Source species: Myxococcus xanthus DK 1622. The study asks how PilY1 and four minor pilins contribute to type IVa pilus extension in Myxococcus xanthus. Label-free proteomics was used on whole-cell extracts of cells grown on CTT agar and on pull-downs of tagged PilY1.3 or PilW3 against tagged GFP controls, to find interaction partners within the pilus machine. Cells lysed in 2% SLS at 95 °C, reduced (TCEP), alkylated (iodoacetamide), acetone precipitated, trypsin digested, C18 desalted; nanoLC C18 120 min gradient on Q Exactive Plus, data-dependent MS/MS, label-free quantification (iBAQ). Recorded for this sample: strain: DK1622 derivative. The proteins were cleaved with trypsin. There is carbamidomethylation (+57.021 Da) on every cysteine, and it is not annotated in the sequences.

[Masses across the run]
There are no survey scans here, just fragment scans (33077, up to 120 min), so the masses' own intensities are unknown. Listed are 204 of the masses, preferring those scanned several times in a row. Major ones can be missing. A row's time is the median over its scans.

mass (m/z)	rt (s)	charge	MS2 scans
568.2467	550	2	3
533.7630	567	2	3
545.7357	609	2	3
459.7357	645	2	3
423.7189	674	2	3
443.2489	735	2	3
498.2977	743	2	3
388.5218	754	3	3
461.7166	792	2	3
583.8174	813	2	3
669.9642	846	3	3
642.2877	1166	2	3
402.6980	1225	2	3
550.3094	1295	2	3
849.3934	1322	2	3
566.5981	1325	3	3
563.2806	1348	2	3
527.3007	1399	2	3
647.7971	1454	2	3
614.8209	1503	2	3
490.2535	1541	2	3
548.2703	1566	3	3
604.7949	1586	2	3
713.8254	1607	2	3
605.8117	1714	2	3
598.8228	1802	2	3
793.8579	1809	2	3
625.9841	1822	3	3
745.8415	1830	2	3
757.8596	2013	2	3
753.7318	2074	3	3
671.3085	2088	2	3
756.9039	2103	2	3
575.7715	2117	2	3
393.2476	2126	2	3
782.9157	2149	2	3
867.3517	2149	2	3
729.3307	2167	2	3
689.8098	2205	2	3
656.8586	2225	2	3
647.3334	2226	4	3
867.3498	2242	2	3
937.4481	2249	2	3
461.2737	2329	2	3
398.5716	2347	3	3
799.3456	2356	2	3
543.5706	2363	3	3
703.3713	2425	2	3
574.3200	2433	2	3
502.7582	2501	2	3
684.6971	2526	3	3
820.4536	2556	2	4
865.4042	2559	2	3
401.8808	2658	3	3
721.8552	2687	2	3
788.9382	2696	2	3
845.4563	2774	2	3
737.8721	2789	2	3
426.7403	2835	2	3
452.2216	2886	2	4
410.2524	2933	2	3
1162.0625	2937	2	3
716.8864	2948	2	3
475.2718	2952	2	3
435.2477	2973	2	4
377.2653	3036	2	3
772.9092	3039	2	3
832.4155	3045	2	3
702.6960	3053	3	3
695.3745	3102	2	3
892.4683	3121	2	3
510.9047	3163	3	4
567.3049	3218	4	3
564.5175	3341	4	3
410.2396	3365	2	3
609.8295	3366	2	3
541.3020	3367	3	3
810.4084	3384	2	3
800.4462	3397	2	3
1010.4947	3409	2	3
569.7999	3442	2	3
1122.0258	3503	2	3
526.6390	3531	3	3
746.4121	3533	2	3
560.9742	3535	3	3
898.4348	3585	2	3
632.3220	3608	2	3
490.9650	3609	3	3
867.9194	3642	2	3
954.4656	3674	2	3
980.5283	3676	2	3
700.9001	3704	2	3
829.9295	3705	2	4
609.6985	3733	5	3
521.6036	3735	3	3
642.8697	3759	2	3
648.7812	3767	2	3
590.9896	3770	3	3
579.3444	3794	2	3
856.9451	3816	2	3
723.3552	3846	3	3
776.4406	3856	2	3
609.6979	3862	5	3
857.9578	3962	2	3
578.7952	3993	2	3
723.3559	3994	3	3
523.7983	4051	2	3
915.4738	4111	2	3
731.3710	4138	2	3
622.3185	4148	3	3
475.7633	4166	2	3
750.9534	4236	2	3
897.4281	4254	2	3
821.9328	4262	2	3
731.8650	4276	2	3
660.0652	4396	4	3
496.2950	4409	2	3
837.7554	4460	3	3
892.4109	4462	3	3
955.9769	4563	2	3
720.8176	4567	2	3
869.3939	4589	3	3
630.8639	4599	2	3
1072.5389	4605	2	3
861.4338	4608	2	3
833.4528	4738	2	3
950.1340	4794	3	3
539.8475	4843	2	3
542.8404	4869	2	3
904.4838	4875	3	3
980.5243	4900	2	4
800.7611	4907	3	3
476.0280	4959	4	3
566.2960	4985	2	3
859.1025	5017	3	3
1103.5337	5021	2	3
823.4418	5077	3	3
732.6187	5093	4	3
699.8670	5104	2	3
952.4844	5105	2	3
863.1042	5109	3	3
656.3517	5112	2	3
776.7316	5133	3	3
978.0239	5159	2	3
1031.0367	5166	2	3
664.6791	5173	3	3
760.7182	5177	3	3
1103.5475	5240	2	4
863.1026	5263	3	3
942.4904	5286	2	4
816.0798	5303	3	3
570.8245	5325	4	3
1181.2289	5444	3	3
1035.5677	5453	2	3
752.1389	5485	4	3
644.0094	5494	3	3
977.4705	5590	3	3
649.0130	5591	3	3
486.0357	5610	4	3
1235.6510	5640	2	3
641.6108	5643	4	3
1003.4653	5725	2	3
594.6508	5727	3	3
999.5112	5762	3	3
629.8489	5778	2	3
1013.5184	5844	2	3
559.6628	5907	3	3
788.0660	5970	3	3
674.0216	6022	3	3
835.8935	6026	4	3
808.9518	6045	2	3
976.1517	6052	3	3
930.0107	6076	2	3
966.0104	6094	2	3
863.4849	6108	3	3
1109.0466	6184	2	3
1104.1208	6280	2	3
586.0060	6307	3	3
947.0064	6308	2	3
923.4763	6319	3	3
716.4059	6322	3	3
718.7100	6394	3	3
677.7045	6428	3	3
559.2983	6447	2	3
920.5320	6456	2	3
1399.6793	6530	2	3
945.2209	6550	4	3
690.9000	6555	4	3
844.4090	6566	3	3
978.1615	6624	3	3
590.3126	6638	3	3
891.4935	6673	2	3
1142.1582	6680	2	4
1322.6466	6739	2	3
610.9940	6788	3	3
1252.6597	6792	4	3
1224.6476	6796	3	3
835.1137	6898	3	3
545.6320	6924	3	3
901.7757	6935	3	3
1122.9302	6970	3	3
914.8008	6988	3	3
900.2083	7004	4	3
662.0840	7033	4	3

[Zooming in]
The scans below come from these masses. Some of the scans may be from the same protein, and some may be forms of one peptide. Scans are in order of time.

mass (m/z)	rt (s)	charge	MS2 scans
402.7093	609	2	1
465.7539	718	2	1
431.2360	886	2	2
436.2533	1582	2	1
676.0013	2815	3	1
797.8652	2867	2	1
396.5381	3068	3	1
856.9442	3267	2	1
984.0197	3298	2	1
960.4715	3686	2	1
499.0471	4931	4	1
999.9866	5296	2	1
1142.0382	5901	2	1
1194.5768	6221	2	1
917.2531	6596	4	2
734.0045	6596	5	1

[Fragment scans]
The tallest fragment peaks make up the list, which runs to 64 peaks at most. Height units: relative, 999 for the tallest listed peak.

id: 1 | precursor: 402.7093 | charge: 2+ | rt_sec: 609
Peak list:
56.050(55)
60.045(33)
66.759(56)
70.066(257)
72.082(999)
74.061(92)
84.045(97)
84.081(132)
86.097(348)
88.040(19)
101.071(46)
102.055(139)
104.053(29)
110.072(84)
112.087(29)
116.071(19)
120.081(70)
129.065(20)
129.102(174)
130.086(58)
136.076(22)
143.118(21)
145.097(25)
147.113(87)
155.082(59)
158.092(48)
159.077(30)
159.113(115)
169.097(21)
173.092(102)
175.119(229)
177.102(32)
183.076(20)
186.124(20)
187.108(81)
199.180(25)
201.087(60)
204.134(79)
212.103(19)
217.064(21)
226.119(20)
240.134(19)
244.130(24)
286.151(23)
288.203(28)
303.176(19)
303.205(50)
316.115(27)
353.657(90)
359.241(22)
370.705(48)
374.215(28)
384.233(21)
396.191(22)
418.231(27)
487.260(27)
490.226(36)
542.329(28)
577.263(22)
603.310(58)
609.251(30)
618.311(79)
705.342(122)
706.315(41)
What it could be: {"VSAEDVGK": "99%"}
Protein: RNA-binding protein KhpA (khpA, Q1D6I4)
Labelled peaks:
m/z 147.113: y1
m/z 204.134: y2
m/z 303.205: y3
m/z 418.231: y4
m/z 618.311: y6
m/z 705.342: y7
m/z 187.108: b2
m/z 129.102: y1-H2O
m/z 130.086: y1-NH3
m/z 186.124: y2-H2O
m/z 169.097: b2-H2O
m/z 240.134: b3-H2O
m/z 159.113: a2
m/z 316.115: AED internal
m/z 60.045: imm(S)
m/z 72.082: imm(V)
m/z 84.045: imm(E-H2O)
m/z 84.081: imm(K-NH3)
m/z 88.040: imm(D)
m/z 102.055: imm(E)

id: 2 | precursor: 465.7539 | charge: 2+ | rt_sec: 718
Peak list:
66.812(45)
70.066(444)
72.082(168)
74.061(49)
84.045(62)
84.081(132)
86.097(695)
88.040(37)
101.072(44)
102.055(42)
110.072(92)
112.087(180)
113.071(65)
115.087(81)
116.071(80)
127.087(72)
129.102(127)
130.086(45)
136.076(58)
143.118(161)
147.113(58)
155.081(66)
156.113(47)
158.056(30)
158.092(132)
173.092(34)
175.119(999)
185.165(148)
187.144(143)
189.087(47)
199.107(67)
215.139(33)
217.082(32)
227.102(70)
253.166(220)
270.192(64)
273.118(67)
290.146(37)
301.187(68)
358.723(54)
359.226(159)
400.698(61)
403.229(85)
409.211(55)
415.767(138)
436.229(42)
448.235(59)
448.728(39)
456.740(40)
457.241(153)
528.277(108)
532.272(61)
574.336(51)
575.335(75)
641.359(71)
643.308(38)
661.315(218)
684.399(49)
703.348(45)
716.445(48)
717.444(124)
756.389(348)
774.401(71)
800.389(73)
What it could be: {"LREELDR": "90%"}
Labelled peaks:
m/z 175.119: y1
m/z 290.146: y2
m/z 403.229: y3
m/z 532.272: y4
m/z 661.315: y5
m/z 409.211: y6++
m/z 270.192: b2
m/z 528.277: b4
m/z 641.359: b5
m/z 756.389: b6
m/z 158.092: y1-NH3
m/z 273.118: y2-NH3
m/z 643.308: y5-H2O
m/z 800.389: y6-NH3
m/z 400.698: y6-NH3++
m/z 253.166: b2-NH3
m/z 457.241: precursor-NH3++
m/z 84.045: imm(E-H2O)
m/z 86.097: imm(L/I)
m/z 88.040: imm(D)
m/z 102.055: imm(E)
m/z 112.087: imm(R-NH3)

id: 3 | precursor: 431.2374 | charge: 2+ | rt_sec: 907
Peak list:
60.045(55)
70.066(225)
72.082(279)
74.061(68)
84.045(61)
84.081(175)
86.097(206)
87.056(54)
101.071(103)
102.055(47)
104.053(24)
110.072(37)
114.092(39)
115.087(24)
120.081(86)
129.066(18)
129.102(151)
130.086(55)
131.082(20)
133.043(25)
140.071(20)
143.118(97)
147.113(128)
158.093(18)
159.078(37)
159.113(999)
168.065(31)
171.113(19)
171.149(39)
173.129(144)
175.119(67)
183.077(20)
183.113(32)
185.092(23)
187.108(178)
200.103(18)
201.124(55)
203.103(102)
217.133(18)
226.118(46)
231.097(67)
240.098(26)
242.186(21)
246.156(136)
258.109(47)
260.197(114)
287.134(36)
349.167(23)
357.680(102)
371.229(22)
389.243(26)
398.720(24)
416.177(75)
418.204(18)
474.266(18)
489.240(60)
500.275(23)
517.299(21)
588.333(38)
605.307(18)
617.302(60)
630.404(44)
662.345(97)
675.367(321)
What it could be: {"SVSAQELK": "99%"}
Protein: Chaperone protein DnaJ (dnaJ, Q1DEA7)
Labelled peaks:
m/z 147.113: y1
m/z 260.197: y2
m/z 389.243: y3
m/z 517.299: y4
m/z 588.333: y5
m/z 675.367: y6
m/z 187.108: b2
m/z 129.102: y1-H2O
m/z 130.086: y1-NH3
m/z 242.186: y2-H2O
m/z 371.229: y3-H2O
m/z 500.275: y4-NH3
m/z 60.045: a1
m/z 159.113: a2
m/z 131.082: SA-CO internal
m/z 159.078: SA internal
m/z 200.103: AQ internal
m/z 240.098: QE-H2O internal
m/z 258.109: QE internal
m/z 287.134: SAQ internal
m/z 416.177: SAQE internal
m/z 72.082: imm(V)
m/z 84.045: imm(E-H2O)
m/z 84.081: imm(K-NH3)
m/z 86.097: imm(L/I)
m/z 101.071: imm(Q)
m/z 102.055: imm(E)

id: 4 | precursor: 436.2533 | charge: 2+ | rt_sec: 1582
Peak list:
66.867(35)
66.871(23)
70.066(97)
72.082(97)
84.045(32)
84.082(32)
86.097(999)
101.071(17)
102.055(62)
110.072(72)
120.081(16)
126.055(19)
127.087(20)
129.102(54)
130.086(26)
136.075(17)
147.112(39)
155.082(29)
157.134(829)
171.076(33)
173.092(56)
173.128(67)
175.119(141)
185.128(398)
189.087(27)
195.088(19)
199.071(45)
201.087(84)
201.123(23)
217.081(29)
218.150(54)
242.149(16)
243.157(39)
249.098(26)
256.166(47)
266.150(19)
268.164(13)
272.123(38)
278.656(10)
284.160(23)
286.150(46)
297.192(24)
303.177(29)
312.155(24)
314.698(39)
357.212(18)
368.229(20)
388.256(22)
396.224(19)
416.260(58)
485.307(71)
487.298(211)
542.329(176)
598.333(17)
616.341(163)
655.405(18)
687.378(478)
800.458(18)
What it could be: {"ALAEALQR": "99%"}
Protein: Serine hydroxymethyltransferase (glyA, Q1D345)
Labelled peaks:
m/z 175.119: y1
m/z 303.177: y2
m/z 416.260: y3
m/z 487.298: y4
m/z 616.341: y5
m/z 687.378: y6
m/z 800.458: y7
m/z 185.128: b2
m/z 256.166: b3
m/z 286.150: y2-NH3
m/z 598.333: y5-H2O
m/z 157.134: a2
m/z 173.092: AE-CO internal
m/z 201.087: AE internal
m/z 242.149: LQ internal
m/z 272.123: AEA internal
m/z 84.045: imm(E-H2O)
m/z 86.097: imm(L/I)
m/z 101.071: imm(Q)
m/z 102.055: imm(E)

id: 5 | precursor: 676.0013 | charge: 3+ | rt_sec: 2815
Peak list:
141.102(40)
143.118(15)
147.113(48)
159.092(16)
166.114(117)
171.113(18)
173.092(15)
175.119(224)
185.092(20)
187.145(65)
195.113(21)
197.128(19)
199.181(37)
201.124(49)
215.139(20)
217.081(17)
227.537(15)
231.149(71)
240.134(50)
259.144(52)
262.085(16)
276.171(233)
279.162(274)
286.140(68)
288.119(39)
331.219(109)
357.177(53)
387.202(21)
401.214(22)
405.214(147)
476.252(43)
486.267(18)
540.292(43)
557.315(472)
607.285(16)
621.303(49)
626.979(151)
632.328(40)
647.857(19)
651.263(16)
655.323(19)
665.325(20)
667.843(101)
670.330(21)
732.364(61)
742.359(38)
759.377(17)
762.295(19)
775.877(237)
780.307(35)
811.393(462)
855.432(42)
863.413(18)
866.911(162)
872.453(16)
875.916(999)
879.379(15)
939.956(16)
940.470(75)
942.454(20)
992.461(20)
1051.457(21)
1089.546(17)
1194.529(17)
What it could be: {"FKEASEAYEVLSDPERR": "99%"}
Protein: Chaperone protein DnaJ (dnaJ, Q1DEA7)
Labelled peaks:
m/z 175.119: y1
m/z 331.219: y2
m/z 166.114: y2++
m/z 557.315: y4
m/z 279.162: y4++
m/z 759.377: y6
m/z 872.453: y7
m/z 486.267: y8++
m/z 632.328: y10++
m/z 667.843: y11++
m/z 732.364: y12++
m/z 775.877: y13++
m/z 811.393: y14++
m/z 875.916: y15++
m/z 939.956: y16++
m/z 626.979: y16+++
m/z 276.171: b2
m/z 405.214: b3
m/z 476.252: b4
m/z 540.292: y4-NH3
m/z 655.323: y5-NH3
m/z 855.432: y7-NH3
m/z 866.911: y15-H2O++
m/z 259.144: b2-NH3
m/z 387.202: b3-H2O
m/z 670.330: precursor-NH3+++
m/z 201.124: LS internal
m/z 217.081: SE internal
m/z 288.119: EAS internal

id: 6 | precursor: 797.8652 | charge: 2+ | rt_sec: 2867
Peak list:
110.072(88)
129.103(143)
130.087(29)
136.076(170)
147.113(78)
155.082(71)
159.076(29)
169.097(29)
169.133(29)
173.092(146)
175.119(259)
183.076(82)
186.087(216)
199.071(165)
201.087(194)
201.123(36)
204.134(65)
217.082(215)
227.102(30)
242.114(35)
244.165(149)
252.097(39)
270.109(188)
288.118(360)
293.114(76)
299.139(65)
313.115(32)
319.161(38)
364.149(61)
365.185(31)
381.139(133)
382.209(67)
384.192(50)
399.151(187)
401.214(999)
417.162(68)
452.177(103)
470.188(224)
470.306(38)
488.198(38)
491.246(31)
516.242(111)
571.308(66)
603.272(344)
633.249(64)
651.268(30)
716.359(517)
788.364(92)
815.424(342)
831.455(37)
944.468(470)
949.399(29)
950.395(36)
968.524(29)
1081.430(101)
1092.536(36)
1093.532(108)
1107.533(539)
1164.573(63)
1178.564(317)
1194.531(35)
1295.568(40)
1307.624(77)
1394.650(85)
What it could be: {"EASEAYEVLSDPER": "99%"}
Protein: Chaperone protein DnaJ (dnaJ, Q1DEA7)
Labelled peaks:
m/z 175.119: y1
m/z 401.214: y3
m/z 516.242: y4
m/z 603.272: y5
m/z 716.359: y6
m/z 815.424: y7
m/z 944.468: y8
m/z 1107.533: y9
m/z 1178.564: y10
m/z 1307.624: y11
m/z 1394.650: y12
m/z 201.087: b2
m/z 288.118: b3
m/z 417.162: b4
m/z 488.198: b5
m/z 651.268: b6
m/z 384.192: y3-NH3
m/z 183.076: b2-H2O
m/z 270.109: b3-H2O
m/z 399.151: b4-H2O
m/z 470.188: b5-H2O
m/z 633.249: b6-H2O
m/z 173.092: a2
m/z 159.076: AS internal
m/z 199.071: SE-H2O internal
m/z 201.123: LS internal
m/z 217.082: SE internal
m/z 227.102: PE internal
m/z 293.114: YE internal
m/z 364.149: EAY internal
m/z 136.076: imm(Y)

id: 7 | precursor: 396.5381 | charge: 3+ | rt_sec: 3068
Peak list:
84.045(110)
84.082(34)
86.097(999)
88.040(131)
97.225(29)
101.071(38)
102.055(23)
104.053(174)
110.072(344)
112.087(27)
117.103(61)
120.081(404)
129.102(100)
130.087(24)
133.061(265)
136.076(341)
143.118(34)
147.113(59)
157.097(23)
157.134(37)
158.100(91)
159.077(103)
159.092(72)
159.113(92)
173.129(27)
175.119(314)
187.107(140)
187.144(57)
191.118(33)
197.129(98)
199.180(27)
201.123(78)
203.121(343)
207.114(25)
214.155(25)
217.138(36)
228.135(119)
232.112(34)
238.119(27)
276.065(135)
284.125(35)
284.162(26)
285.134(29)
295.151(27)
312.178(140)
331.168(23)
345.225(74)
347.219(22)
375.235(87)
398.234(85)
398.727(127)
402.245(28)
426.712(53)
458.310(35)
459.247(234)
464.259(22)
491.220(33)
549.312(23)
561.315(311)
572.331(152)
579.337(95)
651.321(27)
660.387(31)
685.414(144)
What it could be: {"DCVQLIFHR": "99%"}
Protein: YdhG-like domain-containing protein (MXAN_1652, Q1DBR9)
Labelled peaks:
m/z 175.119: y1
m/z 312.178: y2
m/z 459.247: y3
m/z 572.331: y4
m/z 685.414: y5
m/z 276.065: b2
m/z 295.151: y2-NH3
m/z 398.727: y6-NH3++
m/z 88.040: a1
m/z 228.135: VQ internal
m/z 285.134: FH internal
m/z 84.045: imm(Q-NH3)
m/z 86.097: imm(L/I)
m/z 101.071: imm(Q)
m/z 110.072: imm(H)
m/z 112.087: imm(R-NH3)
m/z 120.081: imm(F)

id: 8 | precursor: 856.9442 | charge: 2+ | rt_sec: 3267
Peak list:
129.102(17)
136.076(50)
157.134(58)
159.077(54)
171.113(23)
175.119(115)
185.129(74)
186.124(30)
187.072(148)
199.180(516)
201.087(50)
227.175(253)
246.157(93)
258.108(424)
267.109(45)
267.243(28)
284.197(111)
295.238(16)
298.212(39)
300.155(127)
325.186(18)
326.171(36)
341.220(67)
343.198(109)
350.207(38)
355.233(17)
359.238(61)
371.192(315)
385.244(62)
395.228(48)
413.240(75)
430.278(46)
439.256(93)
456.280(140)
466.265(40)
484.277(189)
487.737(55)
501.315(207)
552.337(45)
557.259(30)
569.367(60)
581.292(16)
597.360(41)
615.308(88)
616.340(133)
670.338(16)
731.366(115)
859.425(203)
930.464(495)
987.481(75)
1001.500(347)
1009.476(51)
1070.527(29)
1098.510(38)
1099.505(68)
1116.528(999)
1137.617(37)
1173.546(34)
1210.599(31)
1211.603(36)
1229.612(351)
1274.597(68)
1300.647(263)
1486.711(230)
What it could be: {"LIGEALDAAQDDAALAR": "99%"}
Protein: Serine hydroxymethyltransferase (glyA, Q1D345)
Labelled peaks:
m/z 175.119: y1
m/z 246.157: y2
m/z 359.238: y3
m/z 430.278: y4
m/z 501.315: y5
m/z 616.340: y6
m/z 731.366: y7
m/z 859.425: y8
m/z 930.464: y9
m/z 1001.500: y10
m/z 1116.528: y11
m/z 1229.612: y12
m/z 615.308: y12++
m/z 1300.647: y13
m/z 1486.711: y15
m/z 227.175: b2
m/z 284.197: b3
m/z 413.240: b4
m/z 484.277: b5
m/z 597.360: b6
m/z 1098.510: y11-H2O
m/z 1099.505: y11-NH3
m/z 1211.603: y12-H2O
m/z 395.228: b4-H2O
m/z 466.265: b5-H2O
m/z 199.180: a2
m/z 385.244: a4
m/z 456.280: a5
m/z 569.367: a6
m/z 157.134: AL-CO internal
m/z 159.077: GE-CO internal
m/z 171.113: IG internal
m/z 185.129: AL internal
m/z 187.072: GE internal
m/z 201.087: EA internal
m/z 258.108: GEA internal
m/z 300.155: IGE internal
m/z 371.192: IGEA internal

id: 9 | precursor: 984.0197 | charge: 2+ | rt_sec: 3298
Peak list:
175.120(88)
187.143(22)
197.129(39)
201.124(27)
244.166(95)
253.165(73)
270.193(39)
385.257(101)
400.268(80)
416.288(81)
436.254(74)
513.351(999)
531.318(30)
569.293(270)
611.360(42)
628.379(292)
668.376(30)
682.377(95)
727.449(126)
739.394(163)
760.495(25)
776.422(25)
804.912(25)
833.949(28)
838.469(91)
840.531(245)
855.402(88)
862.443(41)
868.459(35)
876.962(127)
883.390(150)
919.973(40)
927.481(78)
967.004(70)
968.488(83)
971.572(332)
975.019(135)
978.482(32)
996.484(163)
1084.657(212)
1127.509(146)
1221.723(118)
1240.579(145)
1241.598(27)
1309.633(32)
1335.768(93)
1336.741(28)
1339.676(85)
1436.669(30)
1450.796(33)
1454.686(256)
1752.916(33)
What it could be: {"LTSGGTDNHLMLVDLRPK": "99%"}
Protein: Serine hydroxymethyltransferase (glyA, Q1D345)
Labelled peaks:
m/z 244.166: y2
m/z 400.268: y3
m/z 513.351: y4
m/z 628.379: y5
m/z 727.449: y6
m/z 840.531: y7
m/z 971.572: y8
m/z 1084.657: y9
m/z 1221.723: y10
m/z 611.360: y10++
m/z 1335.768: y11
m/z 668.376: y11++
m/z 1450.796: y12
m/z 776.422: y13++
m/z 1752.916: y16
m/z 876.962: y16++
m/z 927.481: y17++
m/z 883.390: b9
m/z 996.484: b10
m/z 1127.509: b11
m/z 1339.676: b13
m/z 1454.686: b14
m/z 862.443: b16++
m/z 868.459: y16-NH3++
m/z 197.129: b2-H2O
m/z 978.482: b10-H2O
m/z 1436.669: b14-H2O
m/z 187.143: a2
m/z 855.402: a9
m/z 975.019: precursor-H2O++
m/z 270.193: LR internal

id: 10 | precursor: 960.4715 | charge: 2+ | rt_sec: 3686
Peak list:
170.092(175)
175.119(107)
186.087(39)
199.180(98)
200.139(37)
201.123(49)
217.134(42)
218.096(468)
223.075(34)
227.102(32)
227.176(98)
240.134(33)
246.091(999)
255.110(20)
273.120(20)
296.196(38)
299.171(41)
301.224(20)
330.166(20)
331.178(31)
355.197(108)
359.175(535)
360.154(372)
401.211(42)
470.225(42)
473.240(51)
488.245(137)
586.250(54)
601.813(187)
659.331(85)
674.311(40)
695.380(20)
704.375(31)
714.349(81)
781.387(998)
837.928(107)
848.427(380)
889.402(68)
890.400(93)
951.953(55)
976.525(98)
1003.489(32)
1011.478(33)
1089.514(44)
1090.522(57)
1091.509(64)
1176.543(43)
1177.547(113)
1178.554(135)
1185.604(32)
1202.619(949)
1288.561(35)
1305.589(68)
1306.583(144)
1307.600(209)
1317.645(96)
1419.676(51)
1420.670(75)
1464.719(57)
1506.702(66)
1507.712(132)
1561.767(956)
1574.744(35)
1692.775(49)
What it could be: {"NMIPFDPEKPMTTSGVR": "99%"}
Protein: Serine hydroxymethyltransferase (glyA, Q1D345)
Labelled peaks:
m/z 175.119: y1
m/z 848.427: y8
m/z 976.525: y9
m/z 1202.619: y11
m/z 601.813: y11++
m/z 1317.645: y12
m/z 659.331: y12++
m/z 1464.719: y13
m/z 1561.767: y14
m/z 781.387: y14++
m/z 837.928: y15++
m/z 246.091: b2
m/z 359.175: b3
m/z 401.211: y4-NH3
m/z 218.096: a2
m/z 331.178: a3
m/z 951.953: precursor-NH3++
m/z 227.102: PE internal
m/z 355.197: PEK internal
m/z 360.154: PFD internal
m/z 470.225: DPEK internal
m/z 473.240: IPFD internal
m/z 586.250: PFDPE internal
m/z 714.349: PFDPEK internal
Another precursor seems to contribute: LLGQSIESSLSQADSPER (2+), giving b2 227.176, y4 488.245, y6 674.311, y8 889.402, y10 1089.514, y11 1176.543, y12 1305.589

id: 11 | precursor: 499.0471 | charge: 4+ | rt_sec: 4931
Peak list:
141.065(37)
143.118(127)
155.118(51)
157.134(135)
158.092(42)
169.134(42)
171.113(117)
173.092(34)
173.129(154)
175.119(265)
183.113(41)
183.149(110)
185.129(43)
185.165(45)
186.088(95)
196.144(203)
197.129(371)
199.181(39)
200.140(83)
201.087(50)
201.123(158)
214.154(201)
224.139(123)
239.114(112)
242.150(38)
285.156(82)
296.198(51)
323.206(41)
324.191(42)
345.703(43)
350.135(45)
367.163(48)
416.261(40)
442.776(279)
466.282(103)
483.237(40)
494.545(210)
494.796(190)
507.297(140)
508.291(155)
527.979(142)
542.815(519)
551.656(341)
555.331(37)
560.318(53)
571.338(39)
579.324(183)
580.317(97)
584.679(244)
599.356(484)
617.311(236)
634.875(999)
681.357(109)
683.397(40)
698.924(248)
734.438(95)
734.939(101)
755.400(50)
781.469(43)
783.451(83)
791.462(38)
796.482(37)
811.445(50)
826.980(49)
What it could be: {"QIVANAKALAEALQRAGLR": "99%"}
Protein: Serine hydroxymethyltransferase (glyA, Q1D345)
Labelled peaks:
m/z 175.119: y1
m/z 416.261: y4
m/z 442.776: y8++
m/z 507.297: y9++
m/z 542.815: y10++
m/z 599.356: y11++
m/z 634.875: y12++
m/z 698.924: y13++
m/z 466.282: y13+++
m/z 734.438: y14++
m/z 791.462: y15++
m/z 527.979: y15+++
m/z 826.980: y16++
m/z 551.656: y16+++
m/z 584.679: y17+++
m/z 242.150: b2
m/z 158.092: y1-NH3
m/z 555.331: y5-NH3
m/z 683.397: y6-NH3
m/z 224.139: b2-H2O
m/z 323.206: b3-H2O
m/z 324.191: b3-NH3
m/z 508.291: b5-H2O
m/z 579.324: b6-H2O
m/z 214.154: a2
m/z 494.545: precursor-H2O++++
m/z 143.118: VA-CO internal
m/z 157.134: AL-CO internal
m/z 171.113: VA internal
m/z 173.092: AE-CO internal
m/z 185.129: AL internal
m/z 186.088: AN internal
m/z 200.140: AK internal
m/z 201.087: AE internal
m/z 285.156: VAN internal
m/z 494.796: precursor-H2O++++ M+1
m/z 734.939: y14++ M+1

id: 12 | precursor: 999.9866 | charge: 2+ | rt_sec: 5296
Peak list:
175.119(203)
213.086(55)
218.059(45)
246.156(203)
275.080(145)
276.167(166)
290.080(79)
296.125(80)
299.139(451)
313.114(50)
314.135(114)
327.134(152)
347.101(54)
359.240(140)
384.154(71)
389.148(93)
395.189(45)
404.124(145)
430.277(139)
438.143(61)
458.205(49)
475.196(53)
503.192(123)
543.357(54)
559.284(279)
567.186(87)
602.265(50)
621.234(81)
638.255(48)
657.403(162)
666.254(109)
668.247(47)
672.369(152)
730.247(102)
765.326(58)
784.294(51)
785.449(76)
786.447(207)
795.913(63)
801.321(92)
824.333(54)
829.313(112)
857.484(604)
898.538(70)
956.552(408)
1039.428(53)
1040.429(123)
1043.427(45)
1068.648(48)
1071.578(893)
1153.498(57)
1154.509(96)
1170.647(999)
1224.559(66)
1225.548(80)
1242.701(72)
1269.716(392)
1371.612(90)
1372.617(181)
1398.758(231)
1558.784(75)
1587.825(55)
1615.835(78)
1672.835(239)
What it could be: {"YYGGCEVVDVAENLAIAR": "99%"}
Protein: Serine hydroxymethyltransferase (glyA, Q1D345)
Labelled peaks:
m/z 175.119: y1
m/z 246.156: y2
m/z 359.240: y3
m/z 430.277: y4
m/z 543.357: y5
m/z 657.403: y6
m/z 786.447: y7
m/z 857.484: y8
m/z 956.552: y9
m/z 1071.578: y10
m/z 1170.647: y11
m/z 1269.716: y12
m/z 1398.758: y13
m/z 1558.784: y14
m/z 1672.835: y16
m/z 327.134: b2
m/z 384.154: b3
m/z 730.247: b6
m/z 829.313: b7
m/z 299.139: a2
m/z 801.321: a7
m/z 218.059: GC internal
m/z 275.080: GGC internal
m/z 290.080: CE internal
m/z 347.101: GCE internal
m/z 389.148: CEV internal
m/z 404.124: GGCE internal
m/z 438.143: YGGC internal

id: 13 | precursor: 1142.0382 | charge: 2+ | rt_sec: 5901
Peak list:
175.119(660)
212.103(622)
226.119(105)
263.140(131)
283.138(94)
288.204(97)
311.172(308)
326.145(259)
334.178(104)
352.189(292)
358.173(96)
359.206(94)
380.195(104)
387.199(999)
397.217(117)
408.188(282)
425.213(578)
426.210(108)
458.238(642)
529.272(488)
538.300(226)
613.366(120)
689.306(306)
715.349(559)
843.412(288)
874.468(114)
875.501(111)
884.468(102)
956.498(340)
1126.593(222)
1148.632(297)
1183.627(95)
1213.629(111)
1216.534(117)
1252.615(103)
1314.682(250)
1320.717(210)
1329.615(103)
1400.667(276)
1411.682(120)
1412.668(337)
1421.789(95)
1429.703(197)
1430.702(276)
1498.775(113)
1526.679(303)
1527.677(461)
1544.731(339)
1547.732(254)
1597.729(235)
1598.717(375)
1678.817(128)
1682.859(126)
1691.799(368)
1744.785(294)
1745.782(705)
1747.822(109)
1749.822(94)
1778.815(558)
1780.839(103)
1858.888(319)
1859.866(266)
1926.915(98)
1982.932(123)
What it could be: {"ATQGFSFDDTSGLLQWAAPDR": "99%"}
Protein: YdhG-like domain-containing protein (MXAN_1652, Q1DBR9)
Labelled peaks:
m/z 175.119: y1
m/z 387.199: y3
m/z 458.238: y4
m/z 529.272: y5
m/z 715.349: y6
m/z 843.412: y7
m/z 956.498: y8
m/z 1126.593: y10
m/z 1213.629: y11
m/z 1314.682: y12
m/z 1429.703: y13
m/z 1544.731: y14
m/z 1691.799: y15
m/z 1778.815: y16
m/z 1982.932: y18
m/z 358.173: b4
m/z 1411.682: y13-H2O
m/z 1412.668: y13-NH3
m/z 283.138: b3-H2O
m/z 1430.702: y13 M+1

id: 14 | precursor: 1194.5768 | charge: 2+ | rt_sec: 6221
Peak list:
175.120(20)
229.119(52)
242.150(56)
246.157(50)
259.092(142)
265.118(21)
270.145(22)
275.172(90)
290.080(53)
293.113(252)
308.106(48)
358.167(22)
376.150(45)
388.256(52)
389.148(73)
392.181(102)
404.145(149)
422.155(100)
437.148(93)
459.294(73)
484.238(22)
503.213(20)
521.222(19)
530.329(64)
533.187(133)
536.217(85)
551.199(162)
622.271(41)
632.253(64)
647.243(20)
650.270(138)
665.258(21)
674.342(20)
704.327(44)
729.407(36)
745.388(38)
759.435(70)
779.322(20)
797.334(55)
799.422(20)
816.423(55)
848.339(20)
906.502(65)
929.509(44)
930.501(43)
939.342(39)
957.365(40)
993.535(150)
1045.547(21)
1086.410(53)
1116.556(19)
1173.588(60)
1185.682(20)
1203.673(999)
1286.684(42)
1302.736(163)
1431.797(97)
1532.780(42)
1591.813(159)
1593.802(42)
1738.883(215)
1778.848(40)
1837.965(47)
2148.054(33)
What it could be: {"EEYEVFCEVPISFTQAALGAK": "99%"}
Protein: Chaperone protein DnaJ (dnaJ, Q1DEA7)
Labelled peaks:
m/z 275.172: y3
m/z 388.256: y4
m/z 459.294: y5
m/z 530.329: y6
m/z 759.435: y8
m/z 906.502: y9
m/z 993.535: y10
m/z 1203.673: y12
m/z 1302.736: y13
m/z 1431.797: y14
m/z 1591.813: y15
m/z 1738.883: y16
m/z 1837.965: y17
m/z 259.092: b2
m/z 422.155: b3
m/z 551.199: b4
m/z 650.270: b5
m/z 797.334: b6
m/z 957.365: b7
m/z 1086.410: b8
m/z 404.145: b3-H2O
m/z 533.187: b4-H2O
m/z 632.253: b5-H2O
m/z 779.322: b6-H2O
m/z 939.342: b7-H2O
m/z 622.271: a5
m/z 229.119: EV internal
m/z 242.150: ALG internal
m/z 265.118: EY-CO internal
m/z 290.080: CE internal
m/z 293.113: EY internal
m/z 308.106: FC internal
m/z 389.148: CEV internal
m/z 392.181: YEV internal
m/z 437.148: FCE internal
m/z 521.222: EYEV internal
m/z 536.217: EVFC internal

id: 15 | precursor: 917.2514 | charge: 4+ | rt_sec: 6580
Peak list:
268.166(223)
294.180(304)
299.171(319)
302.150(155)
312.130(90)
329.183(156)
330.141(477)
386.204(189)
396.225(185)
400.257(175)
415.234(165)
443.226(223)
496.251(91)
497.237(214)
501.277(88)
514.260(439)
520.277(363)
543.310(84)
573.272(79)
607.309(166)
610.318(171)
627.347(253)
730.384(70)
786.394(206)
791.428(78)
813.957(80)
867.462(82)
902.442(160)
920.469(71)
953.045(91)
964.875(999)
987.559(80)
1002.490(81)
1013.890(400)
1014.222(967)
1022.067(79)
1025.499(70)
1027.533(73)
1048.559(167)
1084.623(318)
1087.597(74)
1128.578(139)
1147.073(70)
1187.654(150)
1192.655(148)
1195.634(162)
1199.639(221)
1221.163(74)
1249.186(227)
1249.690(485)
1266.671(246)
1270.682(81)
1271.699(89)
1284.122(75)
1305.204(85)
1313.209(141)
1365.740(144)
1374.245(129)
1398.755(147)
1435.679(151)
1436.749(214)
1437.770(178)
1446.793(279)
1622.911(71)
What it could be: {"AINSQIFPGIQGGPLMHVIAGKAVAFKEALSPEFK": "99%"}
Protein: Serine hydroxymethyltransferase (glyA, Q1D345)
Labelled peaks:
m/z 294.180: y2
m/z 520.277: y4
m/z 607.309: y5
m/z 791.428: y7
m/z 920.469: y8
m/z 1048.559: y9
m/z 1195.634: y10
m/z 1266.671: y11
m/z 1365.740: y12
m/z 953.045: y18++
m/z 1249.186: y24++
m/z 1313.209: y25++
m/z 1446.793: y28++
m/z 964.875: y28+++
m/z 1013.890: y29+++
m/z 299.171: b3
m/z 386.204: b4
m/z 514.260: b5
m/z 627.347: b6
m/z 496.251: b5-H2O
m/z 497.237: b5-NH3
m/z 610.318: b6-NH3
m/z 268.166: PGI internal
m/z 302.150: FPG internal
m/z 312.130: NSQ-H2O internal
m/z 329.183: SQI internal
m/z 330.141: NSQ internal
m/z 396.225: PGIQ internal
m/z 415.234: IFPG internal
m/z 443.226: INSQ internal
m/z 1014.222: y29+++ M+1
m/z 1249.690: y24++ M+1

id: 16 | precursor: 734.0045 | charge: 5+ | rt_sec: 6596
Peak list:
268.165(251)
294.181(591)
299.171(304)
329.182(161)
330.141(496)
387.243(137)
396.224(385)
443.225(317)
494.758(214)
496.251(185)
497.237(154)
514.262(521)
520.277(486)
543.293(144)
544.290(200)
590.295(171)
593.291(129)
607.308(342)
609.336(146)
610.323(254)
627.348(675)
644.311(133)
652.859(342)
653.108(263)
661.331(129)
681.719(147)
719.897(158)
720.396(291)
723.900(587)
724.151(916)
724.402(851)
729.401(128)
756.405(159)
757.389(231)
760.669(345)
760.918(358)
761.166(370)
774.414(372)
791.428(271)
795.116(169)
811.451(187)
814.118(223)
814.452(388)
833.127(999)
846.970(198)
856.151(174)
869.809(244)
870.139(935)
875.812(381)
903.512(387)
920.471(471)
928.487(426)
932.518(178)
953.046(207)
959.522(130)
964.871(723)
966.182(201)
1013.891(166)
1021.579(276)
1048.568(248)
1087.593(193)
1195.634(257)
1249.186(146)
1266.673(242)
The same neutral mass as scan 15, at another charge and at about the same time. Shared peaks include that scan's y8, y9, y10, y11, y18++, y24++, y28+++ and y29+++.
What it could be: {"AINSQIFPGIQGGPLMHVIAGKAVAFKEALSPEFK": "99%"}
Protein: Serine hydroxymethyltransferase (glyA, Q1D345)
Labelled peaks:
m/z 294.181: y2
m/z 520.277: y4
m/z 607.308: y5
m/z 720.396: y6
m/z 791.428: y7
m/z 920.471: y8
m/z 1048.568: y9
m/z 1195.634: y10
m/z 1266.673: y11
m/z 811.451: y15++
m/z 846.970: y16++
m/z 903.512: y17++
m/z 953.046: y18++
m/z 1021.579: y19++
m/z 795.116: y22+++
m/z 814.118: y23+++
m/z 1249.186: y24++
m/z 833.127: y24+++
m/z 875.812: y25+++
m/z 932.518: y27+++
m/z 964.871: y28+++
m/z 1013.891: y29+++
m/z 299.171: b3
m/z 514.262: b5
m/z 627.348: b6
m/z 774.414: b7
m/z 928.487: b9
m/z 496.251: b5-H2O
m/z 497.237: b5-NH3
m/z 609.336: b6-H2O
m/z 610.323: b6-NH3
m/z 756.405: b7-H2O
m/z 757.389: b7-NH3
m/z 268.165: PGI internal
m/z 329.182: SQI internal
m/z 330.141: NSQ internal
m/z 396.224: PGIQ internal
m/z 443.225: INSQ internal
m/z 814.452: y23+++ M+1

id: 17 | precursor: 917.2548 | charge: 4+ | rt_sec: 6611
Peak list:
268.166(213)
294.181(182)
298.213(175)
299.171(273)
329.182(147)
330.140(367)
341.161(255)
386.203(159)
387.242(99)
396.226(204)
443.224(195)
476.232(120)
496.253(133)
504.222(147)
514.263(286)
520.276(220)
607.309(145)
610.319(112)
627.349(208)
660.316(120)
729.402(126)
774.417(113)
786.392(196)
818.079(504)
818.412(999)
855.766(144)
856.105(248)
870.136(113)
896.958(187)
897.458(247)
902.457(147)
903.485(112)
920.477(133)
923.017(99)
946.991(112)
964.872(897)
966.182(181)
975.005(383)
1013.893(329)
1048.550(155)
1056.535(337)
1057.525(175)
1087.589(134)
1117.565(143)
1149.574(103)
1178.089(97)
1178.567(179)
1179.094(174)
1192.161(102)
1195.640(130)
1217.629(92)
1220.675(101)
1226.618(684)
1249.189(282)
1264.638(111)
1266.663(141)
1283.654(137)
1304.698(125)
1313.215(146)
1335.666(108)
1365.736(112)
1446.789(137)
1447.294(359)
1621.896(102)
Same neutral mass as scan 16, at another charge and at about the same time. The peaks in common include that scan's y5, y8, y9, y10, y11, y24++, y28+++ and y29+++.
What it could be: {"AINSQIFPGIQGGPLMHVIAGKAVAFKEALSPEFK": "99%"}
Protein: Serine hydroxymethyltransferase (glyA, Q1D345)
Labelled peaks:
m/z 294.181: y2
m/z 520.276: y4
m/z 607.309: y5
m/z 396.226: y7++
m/z 920.477: y8
m/z 1048.550: y9
m/z 1195.640: y10
m/z 1266.663: y11
m/z 1365.736: y12
m/z 1621.896: y15
m/z 1192.161: y22++
m/z 1220.675: y23++
m/z 1249.189: y24++
m/z 1313.215: y25++
m/z 1446.789: y28++
m/z 964.872: y28+++
m/z 1013.893: y29+++
m/z 299.171: b3
m/z 386.203: b4
m/z 514.263: b5
m/z 627.349: b6
m/z 774.417: b7
m/z 1283.654: b13
m/z 902.457: y8-H2O
m/z 1304.698: y25-NH3++
m/z 496.253: b5-H2O
m/z 610.319: b6-NH3
m/z 268.166: PGI internal
m/z 329.182: SQI internal
m/z 330.140: NSQ internal
m/z 443.224: INSQ internal
m/z 1447.294: y28++ M+1

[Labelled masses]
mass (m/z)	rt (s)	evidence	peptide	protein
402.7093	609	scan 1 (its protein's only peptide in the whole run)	VSAEDVGK	khpA (rests on one peptide)
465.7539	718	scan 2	LREELDR	-
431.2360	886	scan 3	SVSAQELK	dnaJ
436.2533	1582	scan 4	ALAEALQR	glyA
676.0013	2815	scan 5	FKEASEAYEVLSDPERR	dnaJ
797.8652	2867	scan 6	EASEAYEVLSDPER	dnaJ
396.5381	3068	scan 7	DCVQLIFHR	YdhG-like domain-containing protein (Q1DBR9)
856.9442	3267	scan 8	LIGEALDAAQDDAALAR	glyA
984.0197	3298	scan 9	LTSGGTDNHLMLVDLRPK	glyA
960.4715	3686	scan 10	NMIPFDPEKPMTTSGVR	glyA
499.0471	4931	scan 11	QIVANAKALAEALQRAGLR	glyA
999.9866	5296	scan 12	YYGGCEVVDVAENLAIAR	glyA
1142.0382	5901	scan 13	ATQGFSFDDTSGLLQWAAPDR	YdhG-like domain-containing protein (Q1DBR9)
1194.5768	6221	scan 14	EEYEVFCEVPISFTQAALGAK	dnaJ
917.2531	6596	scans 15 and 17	AINSQIFPGIQGGPLMHVIAGKAVAFKEALSPEFK	glyA
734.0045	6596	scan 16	AINSQIFPGIQGGPLMHVIAGKAVAFKEALSPEFK	glyA

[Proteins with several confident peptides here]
- Scans 3, 5, 6 and 14: 4 peptides of Chaperone protein DnaJ (dnaJ, Q1DEA7). These scans cover residues 20-27, 52-68 and 266-286 of its 375 residues.
- Scans 4, 8, 9, 10, 11, 12, 15, 16 and 17: 7 peptides of Serine hydroxymethyltransferase (glyA, Q1D345). These scans cover residues 63-80, 248-282, 287-323, 344-360 and 382-398 of its 418 residues.
- Scans 7 and 13: 2 peptides of YdhG-like domain-containing protein (MXAN_1652, Q1DBR9). These scans cover residues 94-102 and 108-128 of its 159 residues.